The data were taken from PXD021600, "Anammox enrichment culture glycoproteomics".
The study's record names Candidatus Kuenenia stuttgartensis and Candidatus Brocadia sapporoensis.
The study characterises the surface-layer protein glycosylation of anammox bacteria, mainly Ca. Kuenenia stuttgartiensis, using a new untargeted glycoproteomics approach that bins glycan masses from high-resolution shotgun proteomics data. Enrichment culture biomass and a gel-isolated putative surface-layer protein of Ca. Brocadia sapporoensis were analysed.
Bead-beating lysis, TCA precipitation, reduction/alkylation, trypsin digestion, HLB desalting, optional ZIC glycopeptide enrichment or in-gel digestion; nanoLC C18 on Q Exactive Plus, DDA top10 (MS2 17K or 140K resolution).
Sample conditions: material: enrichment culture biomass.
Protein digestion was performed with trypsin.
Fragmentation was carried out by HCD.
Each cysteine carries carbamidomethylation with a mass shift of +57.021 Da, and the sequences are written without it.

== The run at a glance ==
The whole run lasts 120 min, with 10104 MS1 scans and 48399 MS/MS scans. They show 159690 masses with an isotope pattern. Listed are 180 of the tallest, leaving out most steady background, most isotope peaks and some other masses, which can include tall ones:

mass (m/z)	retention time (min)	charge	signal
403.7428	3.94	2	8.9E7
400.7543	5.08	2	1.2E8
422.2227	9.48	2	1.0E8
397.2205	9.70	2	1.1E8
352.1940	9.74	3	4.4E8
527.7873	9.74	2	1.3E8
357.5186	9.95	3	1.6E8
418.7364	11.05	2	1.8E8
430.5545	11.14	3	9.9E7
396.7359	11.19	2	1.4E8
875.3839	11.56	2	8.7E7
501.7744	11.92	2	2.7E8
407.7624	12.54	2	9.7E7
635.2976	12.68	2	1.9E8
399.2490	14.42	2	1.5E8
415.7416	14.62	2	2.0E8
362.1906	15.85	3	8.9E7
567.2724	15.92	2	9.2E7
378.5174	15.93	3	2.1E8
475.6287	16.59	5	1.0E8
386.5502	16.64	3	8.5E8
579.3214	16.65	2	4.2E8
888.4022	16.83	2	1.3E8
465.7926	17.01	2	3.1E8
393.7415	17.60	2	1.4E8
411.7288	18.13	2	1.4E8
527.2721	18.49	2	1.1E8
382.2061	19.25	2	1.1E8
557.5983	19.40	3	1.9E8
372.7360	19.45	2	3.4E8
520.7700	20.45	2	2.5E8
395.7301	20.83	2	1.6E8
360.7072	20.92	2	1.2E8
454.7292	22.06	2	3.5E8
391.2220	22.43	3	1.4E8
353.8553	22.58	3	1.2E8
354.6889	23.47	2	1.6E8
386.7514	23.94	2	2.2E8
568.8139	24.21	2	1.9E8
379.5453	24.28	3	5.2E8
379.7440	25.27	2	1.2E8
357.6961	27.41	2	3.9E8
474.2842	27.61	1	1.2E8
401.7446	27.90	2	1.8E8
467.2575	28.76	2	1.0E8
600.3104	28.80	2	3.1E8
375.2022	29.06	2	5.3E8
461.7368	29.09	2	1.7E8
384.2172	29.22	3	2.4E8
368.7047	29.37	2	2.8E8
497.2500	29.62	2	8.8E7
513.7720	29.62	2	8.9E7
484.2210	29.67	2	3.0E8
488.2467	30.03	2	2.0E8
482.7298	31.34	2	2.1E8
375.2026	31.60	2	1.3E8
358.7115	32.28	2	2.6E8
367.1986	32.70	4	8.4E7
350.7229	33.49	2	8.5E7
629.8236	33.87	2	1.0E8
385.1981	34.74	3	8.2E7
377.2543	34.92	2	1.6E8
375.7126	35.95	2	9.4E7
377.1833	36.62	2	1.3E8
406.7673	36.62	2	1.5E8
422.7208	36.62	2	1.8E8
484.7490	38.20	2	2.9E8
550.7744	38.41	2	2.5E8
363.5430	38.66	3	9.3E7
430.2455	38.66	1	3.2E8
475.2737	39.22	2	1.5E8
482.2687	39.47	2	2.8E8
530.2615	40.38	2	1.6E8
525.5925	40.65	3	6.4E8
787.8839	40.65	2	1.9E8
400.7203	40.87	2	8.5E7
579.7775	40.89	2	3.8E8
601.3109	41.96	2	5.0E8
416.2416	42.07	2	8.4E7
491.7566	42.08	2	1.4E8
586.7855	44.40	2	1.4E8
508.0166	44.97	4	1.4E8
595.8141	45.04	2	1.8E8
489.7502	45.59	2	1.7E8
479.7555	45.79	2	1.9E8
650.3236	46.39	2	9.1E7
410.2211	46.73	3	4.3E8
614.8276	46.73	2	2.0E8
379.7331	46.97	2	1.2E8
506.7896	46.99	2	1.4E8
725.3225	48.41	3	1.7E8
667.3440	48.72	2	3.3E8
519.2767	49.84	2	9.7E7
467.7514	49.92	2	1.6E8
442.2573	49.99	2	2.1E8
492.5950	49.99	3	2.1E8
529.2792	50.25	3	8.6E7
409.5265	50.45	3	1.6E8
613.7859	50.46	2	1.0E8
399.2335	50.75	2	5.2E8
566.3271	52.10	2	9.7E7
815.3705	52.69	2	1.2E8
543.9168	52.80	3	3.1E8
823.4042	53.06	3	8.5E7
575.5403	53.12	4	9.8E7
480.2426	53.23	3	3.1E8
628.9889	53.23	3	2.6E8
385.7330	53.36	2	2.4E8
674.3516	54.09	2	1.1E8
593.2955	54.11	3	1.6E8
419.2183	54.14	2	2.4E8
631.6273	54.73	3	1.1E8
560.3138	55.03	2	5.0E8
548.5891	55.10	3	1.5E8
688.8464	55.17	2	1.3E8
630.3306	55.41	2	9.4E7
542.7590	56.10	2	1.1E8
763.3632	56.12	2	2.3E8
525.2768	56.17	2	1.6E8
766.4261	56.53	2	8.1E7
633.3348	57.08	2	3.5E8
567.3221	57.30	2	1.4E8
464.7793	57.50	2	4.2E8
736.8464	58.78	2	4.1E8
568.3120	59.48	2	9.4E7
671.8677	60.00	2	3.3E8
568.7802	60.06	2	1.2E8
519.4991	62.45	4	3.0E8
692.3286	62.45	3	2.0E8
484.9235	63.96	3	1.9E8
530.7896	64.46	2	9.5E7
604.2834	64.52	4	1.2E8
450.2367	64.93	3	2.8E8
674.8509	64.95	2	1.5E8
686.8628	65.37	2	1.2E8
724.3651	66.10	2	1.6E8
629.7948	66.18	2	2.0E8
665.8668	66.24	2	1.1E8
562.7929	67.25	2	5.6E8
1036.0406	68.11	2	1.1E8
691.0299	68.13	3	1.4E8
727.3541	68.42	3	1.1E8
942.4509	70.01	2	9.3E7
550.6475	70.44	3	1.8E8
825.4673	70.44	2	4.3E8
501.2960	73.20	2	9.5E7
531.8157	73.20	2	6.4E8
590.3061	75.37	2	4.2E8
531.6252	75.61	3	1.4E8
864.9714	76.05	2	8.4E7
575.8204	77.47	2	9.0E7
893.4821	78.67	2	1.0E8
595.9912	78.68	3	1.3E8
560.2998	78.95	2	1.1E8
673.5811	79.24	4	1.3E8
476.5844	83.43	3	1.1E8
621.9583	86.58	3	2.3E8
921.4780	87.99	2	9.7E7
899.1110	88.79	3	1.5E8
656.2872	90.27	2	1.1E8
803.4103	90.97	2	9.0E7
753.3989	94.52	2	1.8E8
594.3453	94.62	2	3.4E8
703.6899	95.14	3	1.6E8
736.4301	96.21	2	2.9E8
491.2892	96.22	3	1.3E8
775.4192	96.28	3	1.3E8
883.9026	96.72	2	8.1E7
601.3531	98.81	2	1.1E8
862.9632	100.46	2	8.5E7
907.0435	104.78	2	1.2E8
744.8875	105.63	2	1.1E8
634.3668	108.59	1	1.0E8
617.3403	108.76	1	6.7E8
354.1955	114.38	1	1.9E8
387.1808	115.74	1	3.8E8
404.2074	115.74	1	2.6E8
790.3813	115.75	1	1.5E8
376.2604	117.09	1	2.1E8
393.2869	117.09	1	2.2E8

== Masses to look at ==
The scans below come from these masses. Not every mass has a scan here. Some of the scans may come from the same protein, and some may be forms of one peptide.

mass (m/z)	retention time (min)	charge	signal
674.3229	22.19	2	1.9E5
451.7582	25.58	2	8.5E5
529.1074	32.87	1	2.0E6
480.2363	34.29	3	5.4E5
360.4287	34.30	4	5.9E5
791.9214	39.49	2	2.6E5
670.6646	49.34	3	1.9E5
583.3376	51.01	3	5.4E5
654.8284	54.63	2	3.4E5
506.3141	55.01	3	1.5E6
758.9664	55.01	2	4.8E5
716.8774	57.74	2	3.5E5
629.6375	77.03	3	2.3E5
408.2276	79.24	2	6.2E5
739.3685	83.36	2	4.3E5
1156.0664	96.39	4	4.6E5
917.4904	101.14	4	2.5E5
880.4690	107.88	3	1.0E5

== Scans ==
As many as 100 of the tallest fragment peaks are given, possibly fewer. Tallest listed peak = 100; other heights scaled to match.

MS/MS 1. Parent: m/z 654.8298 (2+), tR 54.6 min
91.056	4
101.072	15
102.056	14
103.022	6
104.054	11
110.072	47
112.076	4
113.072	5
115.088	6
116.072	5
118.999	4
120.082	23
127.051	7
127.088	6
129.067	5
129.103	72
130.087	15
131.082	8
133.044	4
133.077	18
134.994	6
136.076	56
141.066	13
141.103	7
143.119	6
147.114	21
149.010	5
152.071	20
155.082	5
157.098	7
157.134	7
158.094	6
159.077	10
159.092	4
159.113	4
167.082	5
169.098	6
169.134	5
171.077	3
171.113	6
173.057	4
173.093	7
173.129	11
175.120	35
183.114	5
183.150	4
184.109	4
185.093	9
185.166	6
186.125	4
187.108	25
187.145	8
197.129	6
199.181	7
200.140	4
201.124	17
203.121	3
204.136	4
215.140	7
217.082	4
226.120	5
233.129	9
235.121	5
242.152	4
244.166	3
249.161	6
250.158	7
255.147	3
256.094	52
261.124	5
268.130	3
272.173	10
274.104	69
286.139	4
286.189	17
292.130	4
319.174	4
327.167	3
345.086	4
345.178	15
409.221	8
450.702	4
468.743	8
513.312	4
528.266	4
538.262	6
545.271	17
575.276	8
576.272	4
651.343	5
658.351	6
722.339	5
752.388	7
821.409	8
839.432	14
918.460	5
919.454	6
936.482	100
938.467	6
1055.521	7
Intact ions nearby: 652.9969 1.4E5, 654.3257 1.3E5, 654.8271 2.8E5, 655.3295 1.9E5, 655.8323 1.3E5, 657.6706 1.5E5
Putative peptide: ASDVPSTLEAYR, probability 99%
Protein: 4-hydroxy-3-methylbut-2-en-1-yl diphosphate synthase (flavodoxin) (AarC, Q1PZ18, Kuenenia stuttgartiensis)
Peaks accounted for:
175.12 → y1
409.22 → y3
538.26 → y4
651.34 → y5
752.39 → y6
839.43 → y7
936.48 → y8
468.74 → y8++
159.08 → b2
274.10 → b3
158.09 → y1-NH3
821.41 → y7-H2O
918.46 → y8-H2O
919.45 → y8-NH3
141.07 → b2-H2O
256.09 → b3-H2O
131.08 → a2
268.13 → internal-PST-H2O
286.14 → internal-PST
528.27 → internal-PSTLE
102.06 → E immonium
136.08 → Y immonium

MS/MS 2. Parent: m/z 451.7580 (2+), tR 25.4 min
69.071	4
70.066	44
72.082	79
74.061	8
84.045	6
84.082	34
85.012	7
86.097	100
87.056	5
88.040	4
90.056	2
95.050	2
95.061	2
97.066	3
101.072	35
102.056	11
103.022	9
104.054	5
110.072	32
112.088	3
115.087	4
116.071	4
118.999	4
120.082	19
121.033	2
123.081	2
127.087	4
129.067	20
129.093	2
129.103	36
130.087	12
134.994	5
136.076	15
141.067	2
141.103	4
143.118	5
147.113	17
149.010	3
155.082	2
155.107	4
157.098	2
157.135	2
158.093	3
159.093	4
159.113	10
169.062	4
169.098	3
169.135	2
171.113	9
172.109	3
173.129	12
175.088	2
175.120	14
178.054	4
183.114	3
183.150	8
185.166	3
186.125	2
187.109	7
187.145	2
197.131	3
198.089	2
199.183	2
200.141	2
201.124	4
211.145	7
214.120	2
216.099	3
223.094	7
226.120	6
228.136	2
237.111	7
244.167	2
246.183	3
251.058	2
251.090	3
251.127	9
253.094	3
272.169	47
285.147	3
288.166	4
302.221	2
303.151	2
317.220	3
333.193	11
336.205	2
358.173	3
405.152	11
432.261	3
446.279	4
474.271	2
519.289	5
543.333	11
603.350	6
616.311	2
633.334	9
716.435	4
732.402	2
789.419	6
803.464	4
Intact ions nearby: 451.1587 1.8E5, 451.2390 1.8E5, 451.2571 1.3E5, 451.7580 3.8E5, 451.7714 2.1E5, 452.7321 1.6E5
Putative peptide: IGVNSGSIR, probability 99%
Protein: 4-hydroxy-3-methylbut-2-en-1-yl diphosphate synthase (flavodoxin) (AarC, Q1PZ18, Kuenenia stuttgartiensis)
Peaks accounted for:
175.12 → y1
432.26 → y4
519.29 → y5
633.33 → y6
732.40 → y7
789.42 → y8
171.11 → b2
158.09 → y1-NH3
616.31 → y6-NH3
143.12 → a2
358.17 → internal-GVNS
72.08 → V immonium
86.10 → L/I immonium
87.06 → N immonium
112.09 → R-NH3 immonium
Probably mixed in: VSINTAAVK, 2+, precursor 451.77. Ions: y1 147.11, b2 187.11, y2 246.18, y3 317.22, y6 603.35, y7 716.44, y8 803.46

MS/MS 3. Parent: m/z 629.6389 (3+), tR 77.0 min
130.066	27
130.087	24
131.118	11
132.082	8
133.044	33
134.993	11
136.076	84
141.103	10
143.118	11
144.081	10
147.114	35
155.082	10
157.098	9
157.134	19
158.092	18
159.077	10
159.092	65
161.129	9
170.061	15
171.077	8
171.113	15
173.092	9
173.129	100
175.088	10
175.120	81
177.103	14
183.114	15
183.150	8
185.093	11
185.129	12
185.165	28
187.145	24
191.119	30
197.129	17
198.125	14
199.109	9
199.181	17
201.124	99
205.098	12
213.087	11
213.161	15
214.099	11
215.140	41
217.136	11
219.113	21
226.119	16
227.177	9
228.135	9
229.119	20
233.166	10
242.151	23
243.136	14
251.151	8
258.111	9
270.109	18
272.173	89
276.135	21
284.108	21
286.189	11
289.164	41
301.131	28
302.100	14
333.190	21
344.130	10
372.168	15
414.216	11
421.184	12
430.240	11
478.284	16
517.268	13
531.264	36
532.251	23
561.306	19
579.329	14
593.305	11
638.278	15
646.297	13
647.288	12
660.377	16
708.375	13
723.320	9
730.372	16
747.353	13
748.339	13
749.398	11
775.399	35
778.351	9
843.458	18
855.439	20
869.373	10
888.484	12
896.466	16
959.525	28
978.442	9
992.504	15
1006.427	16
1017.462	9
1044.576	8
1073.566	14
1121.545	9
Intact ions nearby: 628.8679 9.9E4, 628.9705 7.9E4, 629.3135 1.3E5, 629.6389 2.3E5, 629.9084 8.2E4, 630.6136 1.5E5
Putative peptide: TVLQYCEHFESIGFR as its M+1 isotope, probability 99%
Protein: 4-hydroxy-3-methylbut-2-en-1-yl diphosphate synthase (flavodoxin) (AarC, Q1PZ18, Kuenenia stuttgartiensis)
Peaks accounted for:
175.12 → y1
579.33 → y5
708.38 → y6
855.44 → y7
992.50 → y8
1121.55 → y9
201.12 → b2
158.09 → y1-NH3
778.35 → y12-NH3++
183.11 → b2-H2O
747.35 → b6-H2O
748.34 → b6-NH3
173.13 → a2
133.04 → C(cam) immonium
136.08 → Y immonium

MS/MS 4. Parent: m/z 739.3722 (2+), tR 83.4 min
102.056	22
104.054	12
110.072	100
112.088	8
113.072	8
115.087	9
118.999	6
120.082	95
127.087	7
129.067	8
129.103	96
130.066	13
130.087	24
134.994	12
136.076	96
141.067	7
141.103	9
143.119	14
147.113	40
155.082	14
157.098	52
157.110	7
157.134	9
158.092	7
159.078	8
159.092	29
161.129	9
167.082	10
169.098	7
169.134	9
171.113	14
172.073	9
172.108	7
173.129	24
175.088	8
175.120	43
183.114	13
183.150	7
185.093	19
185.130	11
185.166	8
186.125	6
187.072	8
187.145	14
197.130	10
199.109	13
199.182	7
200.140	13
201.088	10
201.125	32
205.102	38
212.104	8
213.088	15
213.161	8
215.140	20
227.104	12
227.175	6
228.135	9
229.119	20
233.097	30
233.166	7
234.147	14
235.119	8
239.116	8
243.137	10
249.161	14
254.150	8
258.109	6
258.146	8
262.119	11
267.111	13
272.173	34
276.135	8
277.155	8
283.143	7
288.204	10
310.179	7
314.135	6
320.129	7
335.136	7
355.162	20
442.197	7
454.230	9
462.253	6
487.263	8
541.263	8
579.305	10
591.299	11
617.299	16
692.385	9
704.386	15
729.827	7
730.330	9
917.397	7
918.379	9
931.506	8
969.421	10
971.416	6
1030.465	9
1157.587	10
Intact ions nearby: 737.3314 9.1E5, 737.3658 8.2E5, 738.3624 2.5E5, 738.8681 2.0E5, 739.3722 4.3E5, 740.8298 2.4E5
Putative peptide: TMSPEQVIEEVSK as its M+1 isotope, probability 90%
Protein: Putative proton-translocating NADH dehydrogenase I, 51 kDa subunit (NuoF) (NuoF, Q1PWG6, Kuenenia stuttgartiensis)
Peaks accounted for:
147.11 → y1
234.15 → y2
462.25 → y4
591.30 → y5
704.39 → y6
931.51 → y8
1157.59 → y10
579.31 → y10++
233.10 → b2
320.13 → b3
129.10 → y1-H2O
130.09 → y1-NH3
205.10 → a2
102.06 → E immonium
104.05 → M immonium

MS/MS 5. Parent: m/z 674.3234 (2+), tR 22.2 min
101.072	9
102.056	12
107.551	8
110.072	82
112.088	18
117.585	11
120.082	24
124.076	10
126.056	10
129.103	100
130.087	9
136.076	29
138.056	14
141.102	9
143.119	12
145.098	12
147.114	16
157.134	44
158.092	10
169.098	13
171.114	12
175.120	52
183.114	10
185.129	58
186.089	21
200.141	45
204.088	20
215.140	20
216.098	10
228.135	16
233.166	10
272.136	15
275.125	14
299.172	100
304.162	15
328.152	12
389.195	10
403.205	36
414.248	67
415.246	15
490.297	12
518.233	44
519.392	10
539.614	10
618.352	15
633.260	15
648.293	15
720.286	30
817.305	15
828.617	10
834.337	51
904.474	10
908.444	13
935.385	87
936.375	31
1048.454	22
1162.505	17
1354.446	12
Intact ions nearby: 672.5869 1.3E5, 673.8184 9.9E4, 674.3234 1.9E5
Putative peptide: IANLTNSDDNNR as its M+1 isotope, probability 99%
Protein: Helicase (KsCSTR_38110, Q1Q619, Kuenenia stuttgartiensis)
Peaks accounted for:
175.12 → y1
403.21 → y3
518.23 → y4
633.26 → y5
720.29 → y6
834.34 → y7
935.39 → y8
1162.51 → y10
185.13 → b2
299.17 → b3
158.09 → y1-NH3
272.14 → y2-NH3
817.31 → y7-NH3
157.13 → a2
186.09 → internal-AN
200.14 → internal-NL-CO
215.14 → internal-LT
216.10 → internal-TN
228.14 → internal-NL
112.09 → R-NH3 immonium

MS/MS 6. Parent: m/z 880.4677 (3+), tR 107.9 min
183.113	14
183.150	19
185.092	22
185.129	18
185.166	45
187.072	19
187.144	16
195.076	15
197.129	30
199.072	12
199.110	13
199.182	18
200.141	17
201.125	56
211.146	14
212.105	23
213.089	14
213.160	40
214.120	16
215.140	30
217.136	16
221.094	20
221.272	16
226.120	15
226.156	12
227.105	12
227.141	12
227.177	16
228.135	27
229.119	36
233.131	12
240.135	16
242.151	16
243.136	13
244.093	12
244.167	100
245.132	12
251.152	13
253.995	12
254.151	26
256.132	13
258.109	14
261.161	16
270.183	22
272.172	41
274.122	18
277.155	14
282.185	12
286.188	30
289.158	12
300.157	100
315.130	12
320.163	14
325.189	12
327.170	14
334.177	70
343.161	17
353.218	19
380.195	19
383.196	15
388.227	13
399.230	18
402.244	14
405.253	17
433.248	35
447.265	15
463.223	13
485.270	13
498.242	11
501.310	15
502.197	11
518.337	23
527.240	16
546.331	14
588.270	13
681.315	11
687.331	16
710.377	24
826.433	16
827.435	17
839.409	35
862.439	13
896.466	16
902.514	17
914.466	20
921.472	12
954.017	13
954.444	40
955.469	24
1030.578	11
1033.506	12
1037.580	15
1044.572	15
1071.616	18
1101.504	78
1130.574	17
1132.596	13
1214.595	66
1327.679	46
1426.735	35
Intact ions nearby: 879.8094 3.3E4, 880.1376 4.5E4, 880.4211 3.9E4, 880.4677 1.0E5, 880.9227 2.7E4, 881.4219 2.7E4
Putative peptide: ADLVLFDSILHELSGLNLVDNDPK as its M+2 isotope, probability 70%; or none of these, probability 30%
Protein: Helicase (KsCSTR_38110, Q1Q619, Kuenenia stuttgartiensis), if the peptide is right
Peaks accounted for:
244.17 → y2
588.27 → y5
687.33 → y6
914.47 → y8
187.07 → b2
300.16 → b3
399.23 → b4
226.16 → y2-H2O
227.14 → y2-NH3
896.47 → y8-H2O

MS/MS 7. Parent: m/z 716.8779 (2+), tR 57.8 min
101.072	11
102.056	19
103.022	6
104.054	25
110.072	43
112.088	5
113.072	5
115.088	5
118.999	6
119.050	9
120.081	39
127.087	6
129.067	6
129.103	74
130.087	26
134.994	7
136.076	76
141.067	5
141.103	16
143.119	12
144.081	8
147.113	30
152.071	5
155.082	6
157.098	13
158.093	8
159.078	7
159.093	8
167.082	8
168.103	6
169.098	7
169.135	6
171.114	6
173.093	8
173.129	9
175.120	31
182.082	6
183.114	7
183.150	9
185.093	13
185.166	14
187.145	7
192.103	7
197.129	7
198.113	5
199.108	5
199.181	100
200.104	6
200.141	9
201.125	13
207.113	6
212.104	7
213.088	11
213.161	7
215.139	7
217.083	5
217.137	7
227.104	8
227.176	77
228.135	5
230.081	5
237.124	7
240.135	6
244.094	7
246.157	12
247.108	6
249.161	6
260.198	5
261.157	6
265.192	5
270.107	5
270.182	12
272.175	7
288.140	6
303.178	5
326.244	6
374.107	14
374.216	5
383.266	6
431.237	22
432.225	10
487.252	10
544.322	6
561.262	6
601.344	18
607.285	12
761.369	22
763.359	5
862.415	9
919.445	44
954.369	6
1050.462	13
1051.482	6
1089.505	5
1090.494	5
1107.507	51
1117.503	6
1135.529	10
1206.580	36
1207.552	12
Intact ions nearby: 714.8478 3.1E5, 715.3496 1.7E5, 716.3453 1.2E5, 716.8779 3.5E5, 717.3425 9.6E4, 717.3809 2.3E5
Putative peptide: IIVGMGTCGIGAGAR, probability 99%
Protein: Putative proton-translocating NADH dehydrogenase I, 51 kDa subunit (NuoF) (NuoF, Q1PWG6, Kuenenia stuttgartiensis)
Peaks accounted for:
175.12 → y1
246.16 → y2
303.18 → y3
374.22 → y4
431.24 → y5
544.32 → y6
601.34 → y7
761.37 → y8
862.42 → y9
919.45 → y10
1107.51 → y12
1206.58 → y13
227.18 → b2
326.24 → b3
383.27 → b4
158.09 → y1-NH3
1089.51 → y12-H2O
199.18 → a2
200.10 → internal-AGA
228.14 → internal-GIG
270.18 → internal-IVG
288.14 → internal-VGM
104.05 → M immonium
112.09 → R-NH3 immonium

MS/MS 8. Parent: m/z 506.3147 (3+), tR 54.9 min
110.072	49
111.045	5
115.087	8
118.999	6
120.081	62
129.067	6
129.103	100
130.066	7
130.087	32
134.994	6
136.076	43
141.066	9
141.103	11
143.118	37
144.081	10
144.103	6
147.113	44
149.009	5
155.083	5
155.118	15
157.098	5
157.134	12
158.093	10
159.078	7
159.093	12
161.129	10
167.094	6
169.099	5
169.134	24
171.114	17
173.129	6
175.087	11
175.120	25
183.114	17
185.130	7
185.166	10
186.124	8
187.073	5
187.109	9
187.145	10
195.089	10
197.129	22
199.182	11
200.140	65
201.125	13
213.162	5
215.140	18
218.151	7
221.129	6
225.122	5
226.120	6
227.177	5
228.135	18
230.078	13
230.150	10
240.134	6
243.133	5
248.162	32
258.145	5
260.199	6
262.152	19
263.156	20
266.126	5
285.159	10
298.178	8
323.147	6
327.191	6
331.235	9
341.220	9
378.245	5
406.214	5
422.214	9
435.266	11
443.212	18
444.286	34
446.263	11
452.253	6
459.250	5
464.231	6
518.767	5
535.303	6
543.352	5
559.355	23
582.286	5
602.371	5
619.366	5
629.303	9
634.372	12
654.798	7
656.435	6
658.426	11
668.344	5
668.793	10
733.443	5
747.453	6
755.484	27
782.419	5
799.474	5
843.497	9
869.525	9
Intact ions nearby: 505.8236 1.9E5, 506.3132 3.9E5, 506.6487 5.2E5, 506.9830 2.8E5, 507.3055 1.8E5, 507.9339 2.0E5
Putative peptide: NLLVGHQVIVPVTK, probability 99%
Protein: Secondary thiamine-phosphate synthase enzyme (KSMBR1_2055, Q1PV39, Kuenenia stuttgartiensis)
Peaks accounted for:
147.11 → y1
248.16 → y2
444.29 → y4
543.35 → y5
656.44 → y6
228.14 → b2
341.22 → b3
634.37 → b6
129.10 → y1-H2O
130.09 → y1-NH3
230.15 → y2-H2O
843.50 → b8-H2O
200.14 → a2
298.18 → internal-PVT
323.15 → internal-GHQ
422.21 → internal-VGHQ
110.07 → H immonium

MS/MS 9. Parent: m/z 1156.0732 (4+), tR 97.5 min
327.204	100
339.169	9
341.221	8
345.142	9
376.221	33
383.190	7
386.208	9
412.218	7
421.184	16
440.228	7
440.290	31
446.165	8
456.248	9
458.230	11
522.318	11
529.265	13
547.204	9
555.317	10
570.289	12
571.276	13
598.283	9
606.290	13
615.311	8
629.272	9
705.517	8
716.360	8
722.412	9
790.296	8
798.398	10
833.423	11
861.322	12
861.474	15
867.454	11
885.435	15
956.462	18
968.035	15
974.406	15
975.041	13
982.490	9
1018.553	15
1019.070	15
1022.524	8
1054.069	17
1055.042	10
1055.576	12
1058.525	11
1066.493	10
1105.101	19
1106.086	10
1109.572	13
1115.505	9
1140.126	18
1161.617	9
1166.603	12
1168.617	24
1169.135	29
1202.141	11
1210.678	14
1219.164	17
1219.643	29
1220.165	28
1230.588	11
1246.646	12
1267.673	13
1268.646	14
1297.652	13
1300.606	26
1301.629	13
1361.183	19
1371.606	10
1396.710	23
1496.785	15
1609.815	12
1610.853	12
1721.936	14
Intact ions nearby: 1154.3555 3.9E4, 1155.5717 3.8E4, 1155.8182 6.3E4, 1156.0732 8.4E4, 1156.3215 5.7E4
Putative peptide: unknown

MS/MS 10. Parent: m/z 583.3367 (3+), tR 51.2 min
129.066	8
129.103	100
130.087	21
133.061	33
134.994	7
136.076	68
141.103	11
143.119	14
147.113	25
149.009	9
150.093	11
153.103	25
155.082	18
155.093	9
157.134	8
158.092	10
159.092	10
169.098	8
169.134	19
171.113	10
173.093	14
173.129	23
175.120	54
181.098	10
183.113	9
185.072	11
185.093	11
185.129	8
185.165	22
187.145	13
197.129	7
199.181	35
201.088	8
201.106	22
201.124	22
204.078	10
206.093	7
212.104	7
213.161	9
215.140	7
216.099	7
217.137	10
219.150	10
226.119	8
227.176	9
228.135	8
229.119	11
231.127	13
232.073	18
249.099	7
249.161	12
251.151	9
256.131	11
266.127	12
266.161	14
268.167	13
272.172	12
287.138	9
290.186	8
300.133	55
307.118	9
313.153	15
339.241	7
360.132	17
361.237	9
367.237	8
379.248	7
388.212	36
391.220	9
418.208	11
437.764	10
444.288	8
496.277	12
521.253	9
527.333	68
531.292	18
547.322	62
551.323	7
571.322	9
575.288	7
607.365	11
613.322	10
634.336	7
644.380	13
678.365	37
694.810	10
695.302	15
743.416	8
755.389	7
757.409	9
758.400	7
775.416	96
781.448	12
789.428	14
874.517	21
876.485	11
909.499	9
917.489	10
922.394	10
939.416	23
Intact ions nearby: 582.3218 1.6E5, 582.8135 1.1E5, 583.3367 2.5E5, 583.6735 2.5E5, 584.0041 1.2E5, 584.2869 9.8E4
Putative peptide: IKHPGLVEVPMGTTIR, probability 90%
Protein: Putative proton-translocating NADH dehydrogenase I, 51 kDa subunit (NuoF) (NuoF, Q1PWG6, Kuenenia stuttgartiensis)
Peaks accounted for:
175.12 → y1
547.32 → y5
678.37 → y6
775.42 → y7
388.21 → y7++
379.25 → b3
874.52 → b8
437.76 → b8++
158.09 → y1-NH3
757.41 → y7-H2O
361.24 → b3-H2O
268.17 → internal-PGL
367.24 → internal-PGLV
496.28 → internal-PGLVE

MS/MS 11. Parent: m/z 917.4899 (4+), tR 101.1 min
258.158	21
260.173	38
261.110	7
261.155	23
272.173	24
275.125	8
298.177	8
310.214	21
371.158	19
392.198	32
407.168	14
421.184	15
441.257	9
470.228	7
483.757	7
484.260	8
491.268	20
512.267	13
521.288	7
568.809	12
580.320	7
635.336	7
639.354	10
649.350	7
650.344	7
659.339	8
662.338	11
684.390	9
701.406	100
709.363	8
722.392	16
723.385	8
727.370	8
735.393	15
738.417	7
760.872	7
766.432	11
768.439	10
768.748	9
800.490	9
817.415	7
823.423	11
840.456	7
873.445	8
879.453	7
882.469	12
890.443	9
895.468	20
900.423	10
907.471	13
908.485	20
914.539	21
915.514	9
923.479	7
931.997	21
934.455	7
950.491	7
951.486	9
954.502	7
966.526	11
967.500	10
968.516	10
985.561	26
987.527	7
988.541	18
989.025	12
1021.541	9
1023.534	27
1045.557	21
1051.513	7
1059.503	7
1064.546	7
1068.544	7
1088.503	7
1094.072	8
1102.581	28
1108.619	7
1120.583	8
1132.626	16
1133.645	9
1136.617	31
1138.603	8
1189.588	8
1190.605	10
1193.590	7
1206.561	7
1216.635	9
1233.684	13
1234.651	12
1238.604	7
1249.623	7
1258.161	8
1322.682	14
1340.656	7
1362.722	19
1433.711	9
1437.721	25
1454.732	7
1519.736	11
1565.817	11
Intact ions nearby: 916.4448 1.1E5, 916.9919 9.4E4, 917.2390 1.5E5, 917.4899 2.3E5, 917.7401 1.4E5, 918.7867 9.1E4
Putative peptide: TRPPQSVEAGLWDKPTVLNNVETFANVPLVMNK as its M+2 isotope, probability 99%
Protein: Putative proton-translocating NADH dehydrogenase I, 51 kDa subunit (NuoF) (NuoF, Q1PWG6, Kuenenia stuttgartiensis)
Peaks accounted for:
261.16 → y2
392.20 → y3
491.27 → y4
701.41 → y6
985.56 → y9
1132.63 → y10
1233.68 → y11
1362.72 → y12
258.16 → b2
580.32 → b5
766.43 → b7
895.47 → b8
483.76 → b9++
1023.53 → b10
512.27 → b10++
1136.62 → b11
568.81 → b11++
1322.68 → b12
1437.72 → b13
1565.82 → b14
882.47 → b16++
932.00 → b17++
988.54 → b18++
1045.56 → b19++
1102.58 → b20++
735.39 → b20+++
1216.64 → b22++
684.39 → y6-NH3
968.52 → y9-NH3
722.39 → y13-H2O++
649.35 → b6-H2O
823.42 → b15-NH3++
873.45 → b16-H2O++
923.48 → b17-NH3++
1094.07 → b20-NH3++
1258.16 → b23-H2O++
1108.62 → a11
298.18 → internal-PTV
310.21 → internal-VPL
441.26 → internal-PLVM
639.35 → internal-PTVLNN
484.26 → b9++ iso1

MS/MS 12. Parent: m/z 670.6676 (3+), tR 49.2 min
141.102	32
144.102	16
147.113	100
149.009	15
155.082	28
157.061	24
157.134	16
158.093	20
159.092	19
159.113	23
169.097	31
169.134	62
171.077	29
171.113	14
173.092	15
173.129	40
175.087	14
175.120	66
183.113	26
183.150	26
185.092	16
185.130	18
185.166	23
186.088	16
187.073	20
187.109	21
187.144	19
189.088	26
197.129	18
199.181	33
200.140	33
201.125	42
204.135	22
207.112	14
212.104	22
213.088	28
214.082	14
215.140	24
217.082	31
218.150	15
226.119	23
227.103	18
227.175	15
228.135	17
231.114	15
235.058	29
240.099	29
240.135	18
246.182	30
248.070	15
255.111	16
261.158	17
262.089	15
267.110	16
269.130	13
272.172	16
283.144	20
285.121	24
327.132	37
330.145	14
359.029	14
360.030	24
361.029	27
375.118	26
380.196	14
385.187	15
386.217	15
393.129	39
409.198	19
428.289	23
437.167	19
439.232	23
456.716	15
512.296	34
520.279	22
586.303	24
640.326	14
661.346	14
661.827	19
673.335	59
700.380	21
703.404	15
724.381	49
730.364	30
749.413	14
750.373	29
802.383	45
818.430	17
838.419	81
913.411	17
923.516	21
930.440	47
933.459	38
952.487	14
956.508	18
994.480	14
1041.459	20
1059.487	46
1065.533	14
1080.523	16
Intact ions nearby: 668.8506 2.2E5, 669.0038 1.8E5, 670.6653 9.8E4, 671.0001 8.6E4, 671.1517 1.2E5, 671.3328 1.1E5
Putative peptide: IRQNPDNIEQESFYTR, probability 90%
Protein: Helicase (KsCSTR_38110, Q1Q619, Kuenenia stuttgartiensis)
Peaks accounted for:
175.12 → y1
439.23 → y3
586.30 → y4
673.34 → y5
802.38 → y6
930.44 → y7
1059.49 → y8
512.30 → b4
724.38 → b6
838.42 → b7
158.09 → y1-NH3
913.41 → y7-NH3
456.72 → y7-H2O++
1041.46 → y8-H2O
327.13 → internal-NPD

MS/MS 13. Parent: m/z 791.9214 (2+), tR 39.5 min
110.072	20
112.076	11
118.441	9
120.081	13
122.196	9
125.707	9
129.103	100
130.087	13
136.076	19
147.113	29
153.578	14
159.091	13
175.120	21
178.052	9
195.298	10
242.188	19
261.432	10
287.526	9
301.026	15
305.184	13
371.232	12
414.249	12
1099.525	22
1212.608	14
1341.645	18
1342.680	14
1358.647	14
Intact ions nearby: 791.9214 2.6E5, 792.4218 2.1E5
Putative peptide: unassigned

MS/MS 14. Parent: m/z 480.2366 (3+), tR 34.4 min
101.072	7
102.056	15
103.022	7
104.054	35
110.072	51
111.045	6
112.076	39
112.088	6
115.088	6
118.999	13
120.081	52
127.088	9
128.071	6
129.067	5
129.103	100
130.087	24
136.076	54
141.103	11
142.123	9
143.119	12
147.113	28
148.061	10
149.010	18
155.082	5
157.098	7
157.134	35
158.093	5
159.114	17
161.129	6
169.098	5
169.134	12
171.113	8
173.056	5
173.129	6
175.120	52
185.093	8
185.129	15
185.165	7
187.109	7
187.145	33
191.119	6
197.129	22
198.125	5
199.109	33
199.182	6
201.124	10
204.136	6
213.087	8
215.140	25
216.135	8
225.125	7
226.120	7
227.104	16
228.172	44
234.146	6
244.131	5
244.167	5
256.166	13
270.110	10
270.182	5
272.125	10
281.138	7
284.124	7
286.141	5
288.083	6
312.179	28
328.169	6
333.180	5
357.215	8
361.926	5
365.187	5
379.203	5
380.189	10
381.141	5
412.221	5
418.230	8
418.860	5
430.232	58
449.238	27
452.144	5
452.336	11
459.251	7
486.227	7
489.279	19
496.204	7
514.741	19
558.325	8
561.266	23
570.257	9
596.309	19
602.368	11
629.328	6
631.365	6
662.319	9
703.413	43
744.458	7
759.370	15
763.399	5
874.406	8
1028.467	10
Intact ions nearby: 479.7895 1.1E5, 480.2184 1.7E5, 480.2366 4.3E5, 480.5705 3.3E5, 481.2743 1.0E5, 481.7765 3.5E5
Putative peptide: LAPEGPDYFHHR, probability 99%
Protein: Secondary thiamine-phosphate synthase enzyme (KSMBR1_2055, Q1PV39, Kuenenia stuttgartiensis)
Peaks accounted for:
175.12 → y1
312.18 → y2
449.24 → y3
225.13 → y3++
596.31 → y4
759.37 → y5
380.19 → y5++
874.41 → y6
486.23 → y7++
1028.47 → y8
514.74 → y8++
418.86 → y10+++
185.13 → b2
158.09 → y1-NH3
570.26 → y9-H2O++
662.32 → b7-H2O
157.13 → a2
270.11 → internal-GPD
284.12 → internal-PEG
496.20 → internal-PEGPD
102.06 → E immonium
110.07 → H immonium
112.09 → R-NH3 immonium
120.08 → F immonium
136.08 → Y immonium

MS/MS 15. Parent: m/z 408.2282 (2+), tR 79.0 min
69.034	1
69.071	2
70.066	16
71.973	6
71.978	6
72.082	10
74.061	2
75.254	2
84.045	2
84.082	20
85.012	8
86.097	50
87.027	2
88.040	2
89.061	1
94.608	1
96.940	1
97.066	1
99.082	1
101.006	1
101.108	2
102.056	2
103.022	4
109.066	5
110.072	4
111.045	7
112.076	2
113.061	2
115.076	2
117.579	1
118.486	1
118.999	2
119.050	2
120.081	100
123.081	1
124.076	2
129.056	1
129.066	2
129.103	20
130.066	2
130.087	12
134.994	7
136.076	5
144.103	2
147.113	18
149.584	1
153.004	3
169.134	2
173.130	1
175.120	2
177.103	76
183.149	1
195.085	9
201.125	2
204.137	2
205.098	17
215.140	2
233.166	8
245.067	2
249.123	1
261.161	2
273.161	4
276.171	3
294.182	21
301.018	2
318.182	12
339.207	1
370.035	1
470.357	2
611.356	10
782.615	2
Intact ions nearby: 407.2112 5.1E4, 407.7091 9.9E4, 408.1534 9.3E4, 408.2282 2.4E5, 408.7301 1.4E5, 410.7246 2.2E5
Putative peptide: GFGFLFK, probability 40%; or none of these, probability 60%
Protein: 4-hydroxy-3-methylbut-2-en-1-yl diphosphate synthase (flavodoxin) (AarC, Q1PZ18, Kuenenia stuttgartiensis), if the peptide is right
Peaks accounted for:
147.11 → y1
294.18 → y2
611.36 → y5
205.10 → b2
129.10 → y1-H2O
130.09 → y1-NH3
276.17 → y2-H2O
177.10 → a2
233.17 → internal-FL-CO
261.16 → internal-FL
318.18 → internal-GFL
84.08 → K-NH3 immonium
86.10 → L/I immonium
101.11 → K immonium
120.08 → F immonium

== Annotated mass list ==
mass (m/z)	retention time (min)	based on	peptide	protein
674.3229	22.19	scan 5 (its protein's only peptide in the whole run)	IANLTNSDDNNR as its M+1 isotope	Helicase (Q1Q619) (rests on one peptide)
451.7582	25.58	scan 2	IGVNSGSIR	AarC
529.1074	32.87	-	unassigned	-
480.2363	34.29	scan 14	LAPEGPDYFHHR	Secondary thiamine-phosphate synthase enzyme (Q1PV39)
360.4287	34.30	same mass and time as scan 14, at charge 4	LAPEGPDYFHHR	Secondary thiamine-phosphate synthase enzyme (Q1PV39)
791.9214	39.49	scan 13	unassigned	-
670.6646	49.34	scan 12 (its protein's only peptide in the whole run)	IRQNPDNIEQESFYTR	Helicase (Q1Q619) (rests on one peptide)
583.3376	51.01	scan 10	IKHPGLVEVPMGTTIR	NuoF
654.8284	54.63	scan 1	ASDVPSTLEAYR	AarC
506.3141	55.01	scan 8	NLLVGHQVIVPVTK	Secondary thiamine-phosphate synthase enzyme (Q1PV39)
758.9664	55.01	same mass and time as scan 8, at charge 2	NLLVGHQVIVPVTK	Secondary thiamine-phosphate synthase enzyme (Q1PV39)
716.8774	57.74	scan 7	IIVGMGTCGIGAGAR	NuoF
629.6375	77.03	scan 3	TVLQYCEHFESIGFR as its M+1 isotope	AarC
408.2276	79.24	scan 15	GFGFLFK (only a guess)	AarC, if the peptide is right
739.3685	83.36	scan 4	TMSPEQVIEEVSK as its M+1 isotope	NuoF
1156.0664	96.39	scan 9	unassigned	-
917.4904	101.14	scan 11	TRPPQSVEAGLWDKPTVLNNVETFANVPLVMNK as its M+2 isotope	NuoF
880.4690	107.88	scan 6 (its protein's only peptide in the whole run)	ADLVLFDSILHELSGLNLVDNDPK as its M+2 isotope (uncertain)	Helicase (Q1Q619), if the peptide is right (rests on one peptide)

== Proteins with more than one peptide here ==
- Scans 1, 2 and 3: 3 peptides of 4-hydroxy-3-methylbut-2-en-1-yl diphosphate synthase (flavodoxin) (AarC, Q1PZ18, Kuenenia stuttgartiensis). These scans cover residues 129-137, 152-166 and 174-185 of its 349 residues. Scan 15 may belong here too.
- Scans 4, 7, 10 and 11: 4 peptides of Putative proton-translocating NADH dehydrogenase I, 51 kDa subunit (NuoF) (NuoF, Q1PWG6, Kuenenia stuttgartiensis). These scans cover residues 21-35, 170-182, 324-356 and 381-396 of its 616 residues.
- Scans 5 and 12: 2 peptides of Helicase (KsCSTR_38110, Q1Q619, Kuenenia stuttgartiensis). These scans cover residues 903-918 and 1076-1087 of its 1129 residues. Scan 6 may belong here too.
- Scans 8 and 14: 2 peptides of Secondary thiamine-phosphate synthase enzyme (KSMBR1_2055, Q1PV39, Kuenenia stuttgartiensis). These scans cover residues 70-81 and 93-106 of its 137 residues.